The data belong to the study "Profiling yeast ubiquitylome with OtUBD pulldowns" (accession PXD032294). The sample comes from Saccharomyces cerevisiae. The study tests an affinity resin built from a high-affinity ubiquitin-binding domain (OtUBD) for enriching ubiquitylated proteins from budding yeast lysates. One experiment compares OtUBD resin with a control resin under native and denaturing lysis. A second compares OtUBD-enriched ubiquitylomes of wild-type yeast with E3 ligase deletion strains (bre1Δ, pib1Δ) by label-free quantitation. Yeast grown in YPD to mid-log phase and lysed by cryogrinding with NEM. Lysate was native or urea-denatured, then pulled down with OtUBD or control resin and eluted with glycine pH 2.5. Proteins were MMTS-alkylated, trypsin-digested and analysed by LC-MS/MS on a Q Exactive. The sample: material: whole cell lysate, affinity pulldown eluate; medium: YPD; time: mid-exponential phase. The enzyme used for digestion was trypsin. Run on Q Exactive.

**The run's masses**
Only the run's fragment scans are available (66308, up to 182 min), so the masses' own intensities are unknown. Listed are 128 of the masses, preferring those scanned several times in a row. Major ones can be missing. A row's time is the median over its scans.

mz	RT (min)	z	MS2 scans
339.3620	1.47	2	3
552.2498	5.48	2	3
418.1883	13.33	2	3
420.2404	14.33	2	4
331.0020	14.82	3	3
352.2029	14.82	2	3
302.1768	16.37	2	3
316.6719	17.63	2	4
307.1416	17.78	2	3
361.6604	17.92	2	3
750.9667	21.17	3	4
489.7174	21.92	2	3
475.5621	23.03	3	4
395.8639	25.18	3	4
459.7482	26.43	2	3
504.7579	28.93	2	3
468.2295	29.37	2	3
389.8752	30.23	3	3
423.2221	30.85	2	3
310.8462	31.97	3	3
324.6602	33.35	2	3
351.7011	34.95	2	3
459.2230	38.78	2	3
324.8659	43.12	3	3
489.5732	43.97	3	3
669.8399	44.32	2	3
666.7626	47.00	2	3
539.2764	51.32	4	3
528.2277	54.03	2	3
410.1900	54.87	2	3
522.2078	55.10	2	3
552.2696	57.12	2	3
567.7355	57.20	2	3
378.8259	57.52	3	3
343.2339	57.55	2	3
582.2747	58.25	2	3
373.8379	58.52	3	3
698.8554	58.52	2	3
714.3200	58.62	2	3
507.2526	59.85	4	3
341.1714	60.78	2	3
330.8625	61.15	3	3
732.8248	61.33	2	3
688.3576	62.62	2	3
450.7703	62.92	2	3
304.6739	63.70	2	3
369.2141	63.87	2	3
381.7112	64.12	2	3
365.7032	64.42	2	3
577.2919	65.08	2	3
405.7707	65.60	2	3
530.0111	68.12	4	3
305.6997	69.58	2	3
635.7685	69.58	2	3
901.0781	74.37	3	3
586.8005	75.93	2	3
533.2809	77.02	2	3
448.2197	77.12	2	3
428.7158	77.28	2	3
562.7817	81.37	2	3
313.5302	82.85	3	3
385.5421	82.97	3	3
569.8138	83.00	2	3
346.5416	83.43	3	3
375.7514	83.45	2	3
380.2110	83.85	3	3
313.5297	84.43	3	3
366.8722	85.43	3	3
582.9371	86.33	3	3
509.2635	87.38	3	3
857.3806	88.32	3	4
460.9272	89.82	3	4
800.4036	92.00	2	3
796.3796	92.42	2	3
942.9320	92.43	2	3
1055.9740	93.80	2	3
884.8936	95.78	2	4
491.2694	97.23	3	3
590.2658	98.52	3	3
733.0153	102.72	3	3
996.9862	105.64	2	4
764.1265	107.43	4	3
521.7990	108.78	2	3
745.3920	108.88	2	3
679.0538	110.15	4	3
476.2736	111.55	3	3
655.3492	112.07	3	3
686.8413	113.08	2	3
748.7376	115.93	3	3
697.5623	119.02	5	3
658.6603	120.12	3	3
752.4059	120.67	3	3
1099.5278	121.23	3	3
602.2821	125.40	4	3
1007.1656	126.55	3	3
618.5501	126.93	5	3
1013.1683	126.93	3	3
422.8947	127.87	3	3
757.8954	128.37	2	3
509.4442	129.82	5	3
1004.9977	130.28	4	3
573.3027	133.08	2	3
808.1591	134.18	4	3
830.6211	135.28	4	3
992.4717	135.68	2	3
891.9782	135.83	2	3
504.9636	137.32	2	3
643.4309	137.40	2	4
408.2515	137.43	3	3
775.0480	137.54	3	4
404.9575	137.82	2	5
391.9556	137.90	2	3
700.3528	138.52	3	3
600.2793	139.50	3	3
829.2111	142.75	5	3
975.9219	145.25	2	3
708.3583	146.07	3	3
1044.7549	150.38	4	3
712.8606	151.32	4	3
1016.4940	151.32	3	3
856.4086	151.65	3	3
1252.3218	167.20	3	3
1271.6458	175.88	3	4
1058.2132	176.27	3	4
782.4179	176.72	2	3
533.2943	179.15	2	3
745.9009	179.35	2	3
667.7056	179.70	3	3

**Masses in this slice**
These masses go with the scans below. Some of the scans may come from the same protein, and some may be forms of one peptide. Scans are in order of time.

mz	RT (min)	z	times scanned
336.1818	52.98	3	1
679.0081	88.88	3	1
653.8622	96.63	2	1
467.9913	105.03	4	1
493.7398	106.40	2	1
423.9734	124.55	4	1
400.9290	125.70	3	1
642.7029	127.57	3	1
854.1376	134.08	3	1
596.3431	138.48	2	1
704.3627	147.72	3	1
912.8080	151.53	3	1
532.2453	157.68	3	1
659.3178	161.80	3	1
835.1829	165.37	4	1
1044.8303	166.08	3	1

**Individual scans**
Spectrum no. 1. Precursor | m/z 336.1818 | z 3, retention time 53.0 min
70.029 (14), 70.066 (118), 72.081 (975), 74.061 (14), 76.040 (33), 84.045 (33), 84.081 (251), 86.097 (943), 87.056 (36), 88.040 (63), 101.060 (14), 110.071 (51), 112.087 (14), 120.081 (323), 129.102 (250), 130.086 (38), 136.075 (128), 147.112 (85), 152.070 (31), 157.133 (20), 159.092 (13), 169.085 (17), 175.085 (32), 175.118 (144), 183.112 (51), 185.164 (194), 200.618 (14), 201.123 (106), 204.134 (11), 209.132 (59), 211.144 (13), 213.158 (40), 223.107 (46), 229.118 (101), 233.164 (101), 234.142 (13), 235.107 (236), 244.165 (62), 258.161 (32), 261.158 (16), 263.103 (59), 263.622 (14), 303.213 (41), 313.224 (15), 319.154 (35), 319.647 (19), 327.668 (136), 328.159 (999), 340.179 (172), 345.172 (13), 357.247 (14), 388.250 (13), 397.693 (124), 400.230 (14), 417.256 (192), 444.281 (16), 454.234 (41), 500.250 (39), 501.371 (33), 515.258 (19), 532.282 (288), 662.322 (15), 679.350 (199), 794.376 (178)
Shortlist:
1. VLDFDNKR (confidence 99%)
Protein: E3 ubiquitin-protein ligase TOM1 (TOM1, Q03280)
Peak assignments:
* 72.081 = Imm-V
* 84.081 = Imm-K-NH3
* 86.097 = Imm-L/I
* 87.056 = Imm-N
* 88.040 = Imm-D
* 112.087 = Imm-R-NH3
* 120.081 = Imm-F
* 175.118 = y1
* 185.164 = a2
* 200.618 = y3-NH3++
* 201.123 = internal-LD-CO
* 209.132 = y3++
* 213.158 = b2
* 229.118 = internal-LD
* 235.107 = internal-DF-CO
* 263.103 = internal-DF
* 303.213 = y2
* 340.179 = y5++
* 397.693 = y6++
* 400.230 = y3-NH3
* 417.256 = y3
* 454.234 = y7++
* 515.258 = y4-NH3
* 532.282 = y4
* 662.322 = y5-NH3
* 679.350 = y5
* 794.376 = y6

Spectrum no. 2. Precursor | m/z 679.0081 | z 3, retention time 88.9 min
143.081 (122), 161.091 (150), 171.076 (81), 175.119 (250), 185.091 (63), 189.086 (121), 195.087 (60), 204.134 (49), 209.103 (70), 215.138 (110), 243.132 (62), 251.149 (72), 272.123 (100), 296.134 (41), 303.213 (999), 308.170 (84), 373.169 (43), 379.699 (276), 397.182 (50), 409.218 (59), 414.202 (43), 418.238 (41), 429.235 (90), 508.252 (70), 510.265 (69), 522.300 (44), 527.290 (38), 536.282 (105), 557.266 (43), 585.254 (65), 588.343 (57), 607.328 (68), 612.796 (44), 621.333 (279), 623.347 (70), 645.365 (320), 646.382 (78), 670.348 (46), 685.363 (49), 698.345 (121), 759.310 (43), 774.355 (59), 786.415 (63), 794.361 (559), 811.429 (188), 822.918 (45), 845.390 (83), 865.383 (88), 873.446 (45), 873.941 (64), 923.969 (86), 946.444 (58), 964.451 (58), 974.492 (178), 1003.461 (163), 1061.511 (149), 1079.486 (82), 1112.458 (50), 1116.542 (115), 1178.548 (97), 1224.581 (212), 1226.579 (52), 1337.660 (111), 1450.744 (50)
Shortlist:
1. HADALIHVVDVSGTTDAEGK (confidence 90%)
Protein: Uncharacterized GTP-binding protein YGR210C (YGR210C, P42942)
Peak assignments:
* 204.134 = y2
* 209.103 = b2
* 296.134 = a3
* 379.699 = b7++
* 429.235 = b8++
* 508.252 = b5
* 536.282 = b10++
* 621.333 = b6
* 865.383 = y9
* 946.444 = y10-H2O
* 964.451 = y10
* 1079.486 = y11
* 1178.548 = y12

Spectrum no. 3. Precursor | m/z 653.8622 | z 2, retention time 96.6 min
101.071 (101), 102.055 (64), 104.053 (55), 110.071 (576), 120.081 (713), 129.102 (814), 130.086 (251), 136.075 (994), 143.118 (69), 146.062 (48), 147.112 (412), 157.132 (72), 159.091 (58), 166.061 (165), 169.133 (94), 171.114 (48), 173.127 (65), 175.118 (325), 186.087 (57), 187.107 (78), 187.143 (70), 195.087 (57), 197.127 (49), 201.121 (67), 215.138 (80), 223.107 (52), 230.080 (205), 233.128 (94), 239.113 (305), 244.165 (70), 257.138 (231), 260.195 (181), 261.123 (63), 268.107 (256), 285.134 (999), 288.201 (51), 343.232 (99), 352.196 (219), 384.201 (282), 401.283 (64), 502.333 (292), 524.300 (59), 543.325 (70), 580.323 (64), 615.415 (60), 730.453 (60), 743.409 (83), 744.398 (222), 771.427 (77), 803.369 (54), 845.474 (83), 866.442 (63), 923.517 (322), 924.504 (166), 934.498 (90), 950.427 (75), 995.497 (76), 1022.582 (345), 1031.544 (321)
Shortlist:
1. FHVGQTLTYLK (confidence 99%)
Protein: Dol-P-Glc:Glc(2)Man(9)GlcNAc(2)-PP-Dol alpha-1,2-glucosyltransferase (DIE2, P50076)
Peak assignments:
* 101.071 = Imm-Q
* 110.071 = Imm-H
* 120.081 = Imm-F
* 129.102 = y1-H2O
* 130.086 = y1-NH3
* 136.075 = Imm-Y
* 147.112 = y1
* 186.087 = internal-GQ
* 187.143 = internal-TL-CO
* 197.127 = internal-TL-H2O
* 215.138 = internal-TL
* 257.138 = a2
* 260.195 = y2
* 285.134 = b2
* 384.201 = b3
* 524.300 = y4
* 580.323 = y10++
* 866.442 = b8-H2O
* 923.517 = y8
* 1022.582 = y9

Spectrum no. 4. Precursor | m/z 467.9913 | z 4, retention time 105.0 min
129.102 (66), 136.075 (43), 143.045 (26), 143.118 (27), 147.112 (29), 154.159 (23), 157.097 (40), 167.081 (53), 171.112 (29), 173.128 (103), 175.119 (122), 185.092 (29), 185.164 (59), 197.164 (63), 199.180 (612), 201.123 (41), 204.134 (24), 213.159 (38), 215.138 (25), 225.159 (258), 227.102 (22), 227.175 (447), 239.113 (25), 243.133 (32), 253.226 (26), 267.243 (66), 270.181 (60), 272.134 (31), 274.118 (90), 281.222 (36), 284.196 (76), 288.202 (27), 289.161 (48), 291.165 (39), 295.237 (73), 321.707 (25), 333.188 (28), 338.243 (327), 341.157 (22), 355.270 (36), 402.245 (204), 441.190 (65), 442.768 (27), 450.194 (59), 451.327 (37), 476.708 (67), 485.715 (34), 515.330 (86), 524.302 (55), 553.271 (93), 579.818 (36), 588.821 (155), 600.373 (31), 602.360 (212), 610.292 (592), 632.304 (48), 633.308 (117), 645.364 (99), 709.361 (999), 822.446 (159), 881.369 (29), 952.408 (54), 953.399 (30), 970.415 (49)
Shortlist:
1. THFHSAMSAPSLSLLNR (confidence 99%)
Protein: E3 ubiquitin-protein ligase TOM1 (TOM1, Q03280)
Peak assignments:
* 175.119 = y1
* 239.113 = b2
* 272.134 = y2-NH3
* 289.161 = y2
* 341.157 = b6++
* 402.245 = y3
* 441.190 = b8-H2O++
* 450.194 = b8++
* 476.708 = b9-H2O++
* 485.715 = b9++
* 515.330 = y4
* 602.360 = y5
* 881.369 = b8-H2O
* 952.408 = b9-H2O
* 970.415 = b9

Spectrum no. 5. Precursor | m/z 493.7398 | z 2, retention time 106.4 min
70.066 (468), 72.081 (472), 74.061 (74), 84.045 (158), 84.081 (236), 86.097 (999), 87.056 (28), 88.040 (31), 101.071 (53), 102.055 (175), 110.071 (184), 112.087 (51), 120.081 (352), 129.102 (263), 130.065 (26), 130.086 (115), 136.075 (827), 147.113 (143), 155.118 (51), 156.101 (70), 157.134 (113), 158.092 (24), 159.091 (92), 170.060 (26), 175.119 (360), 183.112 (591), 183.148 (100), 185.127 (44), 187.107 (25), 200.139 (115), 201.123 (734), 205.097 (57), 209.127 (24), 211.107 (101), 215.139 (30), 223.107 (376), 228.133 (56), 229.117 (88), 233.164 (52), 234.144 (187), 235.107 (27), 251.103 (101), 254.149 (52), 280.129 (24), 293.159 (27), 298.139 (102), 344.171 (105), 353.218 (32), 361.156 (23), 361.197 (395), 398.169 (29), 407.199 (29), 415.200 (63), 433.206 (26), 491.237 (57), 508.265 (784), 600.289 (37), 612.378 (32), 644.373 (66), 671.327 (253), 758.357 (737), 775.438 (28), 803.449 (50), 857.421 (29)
Shortlist:
1. EVSYFWR (confidence 99%)
Protein: E3 ubiquitin-protein ligase TOM1 (TOM1, Q03280)
Peak assignments:
* 72.081 = Imm-V
* 84.045 = Imm-E-H2O
* 102.055 = a1
* 112.087 = Imm-R-NH3
* 120.081 = Imm-F
* 136.075 = Imm-Y
* 158.092 = y1-NH3
* 159.091 = Imm-W
* 175.119 = y1
* 187.107 = internal-VS
* 201.123 = a2
* 211.107 = b2-H2O
* 223.107 = internal-SY-CO
* 229.117 = b2
* 251.103 = internal-SY
* 298.139 = b3-H2O
* 344.171 = y2-NH3
* 361.197 = y2
* 398.169 = internal-SYF
* 491.237 = y3-NH3
* 508.265 = y3
* 671.327 = y4
* 758.357 = y5
* 857.421 = y6

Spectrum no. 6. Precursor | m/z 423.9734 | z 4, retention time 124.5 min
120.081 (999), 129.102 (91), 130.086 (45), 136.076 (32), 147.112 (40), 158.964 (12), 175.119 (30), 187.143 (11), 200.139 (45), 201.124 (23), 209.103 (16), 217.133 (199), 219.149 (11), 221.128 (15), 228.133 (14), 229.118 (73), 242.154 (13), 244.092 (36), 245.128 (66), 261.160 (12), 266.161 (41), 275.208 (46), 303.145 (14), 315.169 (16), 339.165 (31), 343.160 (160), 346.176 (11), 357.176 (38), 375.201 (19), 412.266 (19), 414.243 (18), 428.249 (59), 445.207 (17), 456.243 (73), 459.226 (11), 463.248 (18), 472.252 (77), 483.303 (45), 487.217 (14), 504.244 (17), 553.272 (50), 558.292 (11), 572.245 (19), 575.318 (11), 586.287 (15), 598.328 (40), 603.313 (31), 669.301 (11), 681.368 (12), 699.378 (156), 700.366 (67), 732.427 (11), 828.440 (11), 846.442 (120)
Shortlist:
1. VENLFFPFTDAHKK (confidence 99%)
Protein: E3 ubiquitin-protein ligase TOM1 (TOM1, Q03280)
Peak assignments:
* 120.081 = Imm-F
* 129.102 = y1-H2O
* 130.086 = y1-NH3
* 147.112 = y1
* 200.139 = internal-NL-CO
* 201.124 = a2
* 209.103 = internal-AH
* 217.133 = internal-FP-CO
* 228.133 = internal-NL
* 229.118 = b2
* 242.154 = y4++
* 244.092 = internal-EN
* 245.128 = internal-FP
* 261.160 = internal-LF
* 266.161 = internal-HK
* 275.208 = y2
* 315.169 = y8+++
* 339.165 = internal-ENL-H2O
* 343.160 = b3
* 346.176 = internal-PFT
* 357.176 = internal-ENL
* 375.201 = internal-NLF
* 412.266 = y3
* 428.249 = a4
* 456.243 = b4
* 463.248 = y8-H2O++
* 472.252 = y8++
* 483.303 = y4
* 504.244 = internal-ENLF
* 575.318 = a5
* 586.287 = b5-NH3
* 598.328 = y5
* 603.313 = b5
* 669.301 = internal-PFTDAH
* 681.368 = y6-H2O
* 699.378 = y6
* 828.440 = y7-H2O
* 846.442 = y7

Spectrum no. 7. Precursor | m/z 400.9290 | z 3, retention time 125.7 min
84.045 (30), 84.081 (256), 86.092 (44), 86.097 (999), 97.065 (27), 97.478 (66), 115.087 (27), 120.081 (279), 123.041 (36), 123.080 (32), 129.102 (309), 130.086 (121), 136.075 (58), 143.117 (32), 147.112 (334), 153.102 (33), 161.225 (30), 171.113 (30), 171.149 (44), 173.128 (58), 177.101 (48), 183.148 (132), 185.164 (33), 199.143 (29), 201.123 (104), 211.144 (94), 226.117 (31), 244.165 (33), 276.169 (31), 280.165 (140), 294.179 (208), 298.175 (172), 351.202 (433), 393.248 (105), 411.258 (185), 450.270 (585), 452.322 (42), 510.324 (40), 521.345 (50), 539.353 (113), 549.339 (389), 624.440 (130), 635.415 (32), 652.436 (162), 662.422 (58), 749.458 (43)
Shortlist:
1. KIPISLVVGFK (confidence 99%)
Protein: Proteasome chaperone 4 (POC4, Q12245)
Peak assignments:
* 84.081 = Imm-K-NH3
* 86.097 = Imm-L/I
* 120.081 = Imm-F
* 129.102 = y1-H2O
* 130.086 = y1-NH3
* 147.112 = y1
* 171.149 = internal-VV-CO
* 173.128 = internal-IS-CO
* 183.148 = internal-IP-CO
* 199.143 = internal-VV
* 201.123 = internal-IS
* 211.144 = internal-IP
* 276.169 = y2-H2O
* 280.165 = internal-PIS-H2O
* 294.179 = y2
* 298.175 = internal-PIS
* 351.202 = y3
* 411.258 = internal-IPIS
* 450.270 = y4
* 452.322 = b4
* 510.324 = internal-PISLV
* 521.345 = b5-H2O
* 539.353 = b5
* 549.339 = y5
* 624.440 = a6
* 635.415 = b6-NH3
* 652.436 = b6
* 662.422 = y6
* 749.458 = y7

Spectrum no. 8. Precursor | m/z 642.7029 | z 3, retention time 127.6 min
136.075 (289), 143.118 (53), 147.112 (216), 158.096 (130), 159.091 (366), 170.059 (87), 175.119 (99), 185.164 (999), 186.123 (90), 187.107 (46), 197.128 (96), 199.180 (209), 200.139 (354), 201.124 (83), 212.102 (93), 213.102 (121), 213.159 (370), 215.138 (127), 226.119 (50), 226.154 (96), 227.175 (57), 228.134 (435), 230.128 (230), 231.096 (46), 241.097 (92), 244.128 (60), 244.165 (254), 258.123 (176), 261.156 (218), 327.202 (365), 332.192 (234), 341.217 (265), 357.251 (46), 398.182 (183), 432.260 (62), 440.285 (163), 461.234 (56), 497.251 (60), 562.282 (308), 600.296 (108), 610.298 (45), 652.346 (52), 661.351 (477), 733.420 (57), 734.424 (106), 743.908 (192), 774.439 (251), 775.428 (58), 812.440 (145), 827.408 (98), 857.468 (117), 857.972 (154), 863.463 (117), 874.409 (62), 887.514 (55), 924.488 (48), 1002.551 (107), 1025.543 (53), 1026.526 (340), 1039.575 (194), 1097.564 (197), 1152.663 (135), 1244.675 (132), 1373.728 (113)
Shortlist:
1. VINLIEGGKDIIVTEANK (confidence 99%)
Protein: E3 ubiquitin-protein ligase TOM1 (TOM1, Q03280)
Peak assignments:
* 147.112 = y1
* 185.164 = a2
* 186.123 = internal-GK
* 199.180 = internal-LI-CO
* 200.139 = internal-IN-CO
* 201.124 = internal-VT
* 213.159 = b2
* 227.175 = internal-LI
* 228.134 = internal-IN
* 231.096 = internal-TE
* 244.128 = y2-NH3
* 261.156 = y2
* 327.202 = b3
* 332.192 = y3
* 341.217 = internal-INL
* 440.285 = b4
* 461.234 = y4
* 562.282 = y5
* 661.351 = y6
* 743.908 = y14++
* 774.439 = y7
* 857.468 = y16++
* 857.972 = y16++ 13C
* 887.514 = y8
* 1002.551 = y9
* 1039.575 = b10
* 1152.663 = b11
* 1244.675 = y12
* 1373.728 = y13

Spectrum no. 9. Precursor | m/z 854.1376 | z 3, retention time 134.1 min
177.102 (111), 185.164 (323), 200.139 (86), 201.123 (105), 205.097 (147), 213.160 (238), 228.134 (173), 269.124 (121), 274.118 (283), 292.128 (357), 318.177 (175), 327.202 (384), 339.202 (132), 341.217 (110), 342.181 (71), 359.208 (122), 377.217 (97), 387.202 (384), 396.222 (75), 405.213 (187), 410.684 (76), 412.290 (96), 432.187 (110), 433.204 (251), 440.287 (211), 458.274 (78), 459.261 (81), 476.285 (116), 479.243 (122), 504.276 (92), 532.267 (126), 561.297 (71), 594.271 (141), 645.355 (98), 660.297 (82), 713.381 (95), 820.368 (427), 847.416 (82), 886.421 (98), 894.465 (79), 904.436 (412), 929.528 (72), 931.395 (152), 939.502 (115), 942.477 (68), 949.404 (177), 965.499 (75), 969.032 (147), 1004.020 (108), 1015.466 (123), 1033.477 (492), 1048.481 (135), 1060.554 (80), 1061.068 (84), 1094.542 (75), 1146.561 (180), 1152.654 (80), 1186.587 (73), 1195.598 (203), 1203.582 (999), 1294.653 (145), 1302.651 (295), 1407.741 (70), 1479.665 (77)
Shortlist:
1. VINLIEGGKDIIVTEANKQDYVK picked at isotope +1 (confidence 99%)
Protein: E3 ubiquitin-protein ligase TOM1 (TOM1, Q03280)
Peak assignments:
* 185.164 = a2
* 213.160 = b2
* 327.202 = b3
* 341.217 = internal-INL
* 412.290 = a4
* 440.287 = b4
* 894.465 = y7
* 939.502 = y17++
* 965.499 = y8
* 1004.020 = y18++
* 1060.554 = y19++
* 1094.542 = y9
* 1152.654 = b11
* 1195.598 = y10
* 1294.653 = y11
* 1407.741 = y12

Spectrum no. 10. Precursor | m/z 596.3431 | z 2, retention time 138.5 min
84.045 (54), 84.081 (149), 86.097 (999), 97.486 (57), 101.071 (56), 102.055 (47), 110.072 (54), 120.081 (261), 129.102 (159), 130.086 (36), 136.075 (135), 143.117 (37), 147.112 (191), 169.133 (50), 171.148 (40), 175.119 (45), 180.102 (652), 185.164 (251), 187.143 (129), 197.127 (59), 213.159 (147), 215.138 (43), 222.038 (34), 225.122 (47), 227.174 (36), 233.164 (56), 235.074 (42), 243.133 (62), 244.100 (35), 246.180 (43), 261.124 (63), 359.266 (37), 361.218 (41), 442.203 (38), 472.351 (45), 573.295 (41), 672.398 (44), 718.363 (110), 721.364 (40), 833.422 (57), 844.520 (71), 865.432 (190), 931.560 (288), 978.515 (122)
Shortlist:
1. LM[Oxidation]SGPFALLVK (confidence 99%)
Protein: E3 ubiquitin-protein ligase TOM1 (TOM1, Q03280)
Peak assignments:
* 84.081 = Imm-K-NH3
* 86.097 = Imm-L/I
* 120.081 = Imm-F
* 129.102 = y1-H2O
* 130.086 = y1-NH3
* 147.112 = y1
* 185.164 = internal-LV-CO
* 197.127 = b2-CH4SO
* 213.159 = internal-LV
* 227.174 = internal-LL
* 235.074 = internal-M[Oxidation]S
* 246.180 = y2
* 261.124 = b2
* 359.266 = y3
* 472.351 = y4
* 833.422 = b8
* 844.520 = y8
* 931.560 = y9

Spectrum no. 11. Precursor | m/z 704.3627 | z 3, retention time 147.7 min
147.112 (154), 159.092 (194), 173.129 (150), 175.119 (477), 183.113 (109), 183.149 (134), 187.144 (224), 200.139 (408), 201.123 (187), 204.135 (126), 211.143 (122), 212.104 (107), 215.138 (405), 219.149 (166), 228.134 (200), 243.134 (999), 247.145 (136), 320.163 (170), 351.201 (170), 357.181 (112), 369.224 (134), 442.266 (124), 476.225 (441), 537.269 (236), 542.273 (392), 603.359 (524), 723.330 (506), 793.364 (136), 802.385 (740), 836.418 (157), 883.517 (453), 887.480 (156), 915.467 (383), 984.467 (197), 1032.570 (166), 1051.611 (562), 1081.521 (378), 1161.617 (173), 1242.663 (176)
Shortlist:
1. HVTFGPYILGSTLGEGEFGK picked at isotope +2 (confidence 99%)
Protein: Fatty acyl-CoA synthetase and RNA processing-associated kinase 1 (FRK1, Q03002)
Peak assignments:
* 147.112 = y1
* 204.135 = y2
* 320.163 = b6++
* 351.201 = y3
* 537.269 = y5
* 542.273 = b5
* 723.330 = y7
* 802.385 = b7
* 836.418 = y8
* 887.480 = a8
* 915.467 = b8
* 1081.521 = y11

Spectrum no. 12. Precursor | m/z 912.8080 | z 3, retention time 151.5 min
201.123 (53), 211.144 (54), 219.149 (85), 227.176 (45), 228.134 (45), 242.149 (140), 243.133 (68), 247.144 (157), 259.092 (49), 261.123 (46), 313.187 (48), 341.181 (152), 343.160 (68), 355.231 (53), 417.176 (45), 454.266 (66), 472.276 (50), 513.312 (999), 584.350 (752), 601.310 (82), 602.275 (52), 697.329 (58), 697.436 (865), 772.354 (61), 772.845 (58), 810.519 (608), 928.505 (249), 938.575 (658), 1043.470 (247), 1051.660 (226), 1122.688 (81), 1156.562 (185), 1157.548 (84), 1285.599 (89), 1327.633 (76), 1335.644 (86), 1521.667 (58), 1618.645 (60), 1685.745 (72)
Shortlist:
1. KNTGEANNDVLEEEAAIQLIAPGIAR (confidence 90%)
Protein: Dol-P-Glc:Glc(2)Man(9)GlcNAc(2)-PP-Dol alpha-1,2-glucosyltransferase (DIE2, P50076)
Peak assignments:
* 227.176 = internal-LI
* 242.149 = internal-IQ
* 243.133 = internal-LE
* 259.092 = internal-EE
* 313.187 = internal-AIQ
* 355.231 = internal-IQL
* 513.312 = y5
* 584.350 = y6
* 697.329 = b7-H2O
* 697.436 = y7
* 772.354 = b14++
* 810.519 = y8
* 938.575 = y9
* 1043.470 = b10
* 1051.660 = y10
* 1122.688 = y11
* 1156.562 = b11
* 1285.599 = b12
* 1685.745 = b16

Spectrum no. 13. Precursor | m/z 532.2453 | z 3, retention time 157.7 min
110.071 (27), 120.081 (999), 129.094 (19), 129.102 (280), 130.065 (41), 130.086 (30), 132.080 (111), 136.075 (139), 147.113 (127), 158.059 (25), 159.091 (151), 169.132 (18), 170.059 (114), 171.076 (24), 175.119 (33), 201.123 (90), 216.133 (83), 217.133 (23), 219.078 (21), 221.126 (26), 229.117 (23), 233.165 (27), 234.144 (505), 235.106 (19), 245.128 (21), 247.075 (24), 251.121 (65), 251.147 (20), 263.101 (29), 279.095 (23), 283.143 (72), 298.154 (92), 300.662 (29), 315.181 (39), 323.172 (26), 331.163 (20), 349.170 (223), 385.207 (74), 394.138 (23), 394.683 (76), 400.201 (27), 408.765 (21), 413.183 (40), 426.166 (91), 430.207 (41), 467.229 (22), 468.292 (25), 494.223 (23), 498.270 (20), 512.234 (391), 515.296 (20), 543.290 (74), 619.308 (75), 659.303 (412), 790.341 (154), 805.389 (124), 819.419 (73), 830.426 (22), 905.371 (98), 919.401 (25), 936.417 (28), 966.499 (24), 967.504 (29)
Shortlist:
1. WKDIFDMFYDSK (confidence 99%)
Protein: E3 ubiquitin-protein ligase TOM1 (TOM1, Q03280)
Peak assignments:
* 120.081 = Imm-F
* 129.102 = y1-H2O
* 130.086 = y1-NH3
* 136.075 = Imm-Y
* 147.113 = y1
* 159.091 = Imm-W
* 201.123 = internal-DI-CO
* 216.133 = y2-H2O
* 219.078 = internal-DM-CO
* 229.117 = internal-DI
* 234.144 = y2
* 235.106 = internal-FD-CO
* 247.075 = internal-DM
* 263.101 = internal-FD
* 279.095 = internal-YD
* 298.154 = b2-NH3
* 315.181 = b2
* 331.163 = y3-H2O
* 349.170 = y3
* 394.683 = b6-NH3++
* 413.183 = b3-NH3
* 426.166 = internal-FYD
* 430.207 = b3
* 494.223 = y4-H2O
* 512.234 = y4
* 515.296 = a4
* 543.290 = b4
* 659.303 = y5
* 790.341 = y6
* 805.389 = b6
* 905.371 = y7
* 919.401 = b7-NH3
* 936.417 = b7

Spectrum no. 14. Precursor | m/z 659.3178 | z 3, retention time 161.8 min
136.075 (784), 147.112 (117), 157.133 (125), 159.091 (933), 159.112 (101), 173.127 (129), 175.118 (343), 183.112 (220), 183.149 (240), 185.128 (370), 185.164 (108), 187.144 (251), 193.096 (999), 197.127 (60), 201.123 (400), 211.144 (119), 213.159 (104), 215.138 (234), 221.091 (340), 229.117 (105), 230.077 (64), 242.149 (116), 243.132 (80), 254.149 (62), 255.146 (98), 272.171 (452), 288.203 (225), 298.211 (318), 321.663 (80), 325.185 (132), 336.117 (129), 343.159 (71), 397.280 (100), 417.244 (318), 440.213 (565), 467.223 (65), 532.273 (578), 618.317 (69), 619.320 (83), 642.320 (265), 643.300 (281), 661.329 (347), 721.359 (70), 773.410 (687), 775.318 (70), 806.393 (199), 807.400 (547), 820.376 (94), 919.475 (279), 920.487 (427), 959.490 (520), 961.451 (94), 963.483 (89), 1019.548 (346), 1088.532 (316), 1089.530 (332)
Shortlist:
1. GYDPLNDIEWLQDEIR (confidence 99%)
Protein: Uncharacterized GTP-binding protein YGR210C (YGR210C, P42942)
Peak assignments:
* 136.075 = Imm-Y
* 159.091 = Imm-W
* 175.118 = y1
* 183.149 = internal-PL-CO
* 193.096 = a2
* 201.123 = internal-DI-CO
* 211.144 = internal-PL
* 215.138 = internal-IE-CO
* 221.091 = b2
* 229.117 = internal-DI
* 230.077 = internal-ND
* 242.149 = internal-LQ
* 243.132 = internal-IE
* 288.203 = y2
* 321.663 = y5-H2O++
* 325.185 = internal-PLN
* 336.117 = b3
* 343.159 = internal-LND
* 417.244 = y3
* 440.213 = internal-DPLN
* 532.273 = y4
* 642.320 = y5-H2O
* 643.300 = y5-NH3
* 773.410 = y6
* 775.318 = b7
* 959.490 = y7
* 1088.532 = y8
* 1089.530 = y8 13C

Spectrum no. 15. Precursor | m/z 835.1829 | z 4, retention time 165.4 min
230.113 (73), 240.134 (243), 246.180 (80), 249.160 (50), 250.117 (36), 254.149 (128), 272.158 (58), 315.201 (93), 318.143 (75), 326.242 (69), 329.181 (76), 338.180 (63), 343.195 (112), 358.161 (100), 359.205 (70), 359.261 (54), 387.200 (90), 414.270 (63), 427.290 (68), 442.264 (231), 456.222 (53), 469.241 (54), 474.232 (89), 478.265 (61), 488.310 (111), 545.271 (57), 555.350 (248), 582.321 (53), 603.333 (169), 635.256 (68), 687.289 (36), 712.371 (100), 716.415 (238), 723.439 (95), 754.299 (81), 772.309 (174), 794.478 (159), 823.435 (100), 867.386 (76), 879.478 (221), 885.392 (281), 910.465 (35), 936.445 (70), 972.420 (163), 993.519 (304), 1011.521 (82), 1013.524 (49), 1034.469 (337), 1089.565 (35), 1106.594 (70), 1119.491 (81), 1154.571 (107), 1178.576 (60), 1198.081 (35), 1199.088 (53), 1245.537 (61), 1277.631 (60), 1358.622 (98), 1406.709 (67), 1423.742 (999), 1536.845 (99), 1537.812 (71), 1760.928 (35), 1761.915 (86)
Shortlist: no confident match

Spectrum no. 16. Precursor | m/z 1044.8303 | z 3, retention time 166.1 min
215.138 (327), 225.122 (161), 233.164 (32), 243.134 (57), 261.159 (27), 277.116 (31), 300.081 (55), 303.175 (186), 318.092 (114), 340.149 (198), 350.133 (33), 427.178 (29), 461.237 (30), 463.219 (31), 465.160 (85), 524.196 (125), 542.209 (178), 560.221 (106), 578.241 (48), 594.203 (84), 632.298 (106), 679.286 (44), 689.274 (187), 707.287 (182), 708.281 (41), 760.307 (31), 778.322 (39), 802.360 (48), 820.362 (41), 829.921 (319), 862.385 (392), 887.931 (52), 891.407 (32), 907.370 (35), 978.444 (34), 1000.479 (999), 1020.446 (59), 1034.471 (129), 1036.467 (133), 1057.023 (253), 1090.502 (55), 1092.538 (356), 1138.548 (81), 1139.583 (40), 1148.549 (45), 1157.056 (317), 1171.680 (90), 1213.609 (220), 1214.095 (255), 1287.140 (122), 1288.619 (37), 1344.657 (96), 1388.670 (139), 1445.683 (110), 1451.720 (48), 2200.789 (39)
Shortlist:
1. EIDSDFLEAIPEDIREGILDTEAEEQR (confidence 99%)
Protein: E3 ubiquitin-protein ligase TOM1 (TOM1, Q03280)
Peak assignments:
* 215.138 = a2
* 225.122 = b2-H2O
* 233.164 = internal-FL-CO
* 243.134 = b2
* 261.159 = internal-FL
* 300.081 = internal-DSD-H2O
* 303.175 = y2
* 318.092 = internal-DSD
* 340.149 = b3-H2O
* 350.133 = internal-SDF
* 427.178 = b4-H2O
* 461.237 = internal-FLEA
* 463.219 = internal-SDFL
* 465.160 = internal-DSDF
* 542.209 = b5-H2O
* 560.221 = b5
* 632.298 = y5
* 689.274 = b6-H2O
* 707.287 = b6
* 802.360 = b7-H2O
* 820.362 = b7
* 829.921 = y14++
* 862.385 = y7
* 1000.479 = y17++
* 1020.446 = b9
* 1057.023 = y18++
* 1090.502 = y9
* 1092.538 = y19++
* 1148.549 = y20-NH3++
* 1157.056 = y20++
* 1213.609 = y21++
* 1287.140 = y22++
* 1344.657 = y23++
* 1445.683 = y25++

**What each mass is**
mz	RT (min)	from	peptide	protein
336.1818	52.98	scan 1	VLDFDNKR	TOM1
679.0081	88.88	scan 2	HADALIHVVDVSGTTDAEGK	YGR210C
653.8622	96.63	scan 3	FHVGQTLTYLK	DIE2
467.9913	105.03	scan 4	THFHSAMSAPSLSLLNR	TOM1
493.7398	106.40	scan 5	EVSYFWR	TOM1
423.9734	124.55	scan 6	VENLFFPFTDAHKK	TOM1
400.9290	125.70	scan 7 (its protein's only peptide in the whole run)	KIPISLVVGFK	POC4 (rests on one peptide)
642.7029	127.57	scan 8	VINLIEGGKDIIVTEANK	TOM1
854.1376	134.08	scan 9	VINLIEGGKDIIVTEANKQDYVK picked at isotope +1	TOM1
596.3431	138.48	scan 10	LM[Oxidation]SGPFALLVK	TOM1
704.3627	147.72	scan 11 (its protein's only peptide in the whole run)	HVTFGPYILGSTLGEGEFGK picked at isotope +2	FRK1 (rests on one peptide)
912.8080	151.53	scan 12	KNTGEANNDVLEEEAAIQLIAPGIAR	DIE2
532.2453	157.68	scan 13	WKDIFDMFYDSK	TOM1
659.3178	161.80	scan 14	GYDPLNDIEWLQDEIR	YGR210C
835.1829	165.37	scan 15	unknown	-
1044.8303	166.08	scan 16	EIDSDFLEAIPEDIREGILDTEAEEQR	TOM1

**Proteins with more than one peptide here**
- Scans 1, 4, 5, 6, 8, 9, 10, 13 and 16: 9 peptides of E3 ubiquitin-protein ligase TOM1 (TOM1, Q03280). These scans cover residues 2144-2160, 2231-2242, 2373-2399, 2848-2861, 2873-2883, 2887-2894, 3080-3102 and 3171-3177 of its 3268 residues.
- Scans 2 and 14: 2 peptides of Uncharacterized GTP-binding protein YGR210C (YGR210C, P42942). These scans cover residues 107-126 and 130-145 of its 411 residues.
- Scans 3 and 12: 2 peptides of Dol-P-Glc:Glc(2)Man(9)GlcNAc(2)-PP-Dol alpha-1,2-glucosyltransferase (DIE2, P50076). These scans cover residues 5-30 and 75-85 of its 525 residues.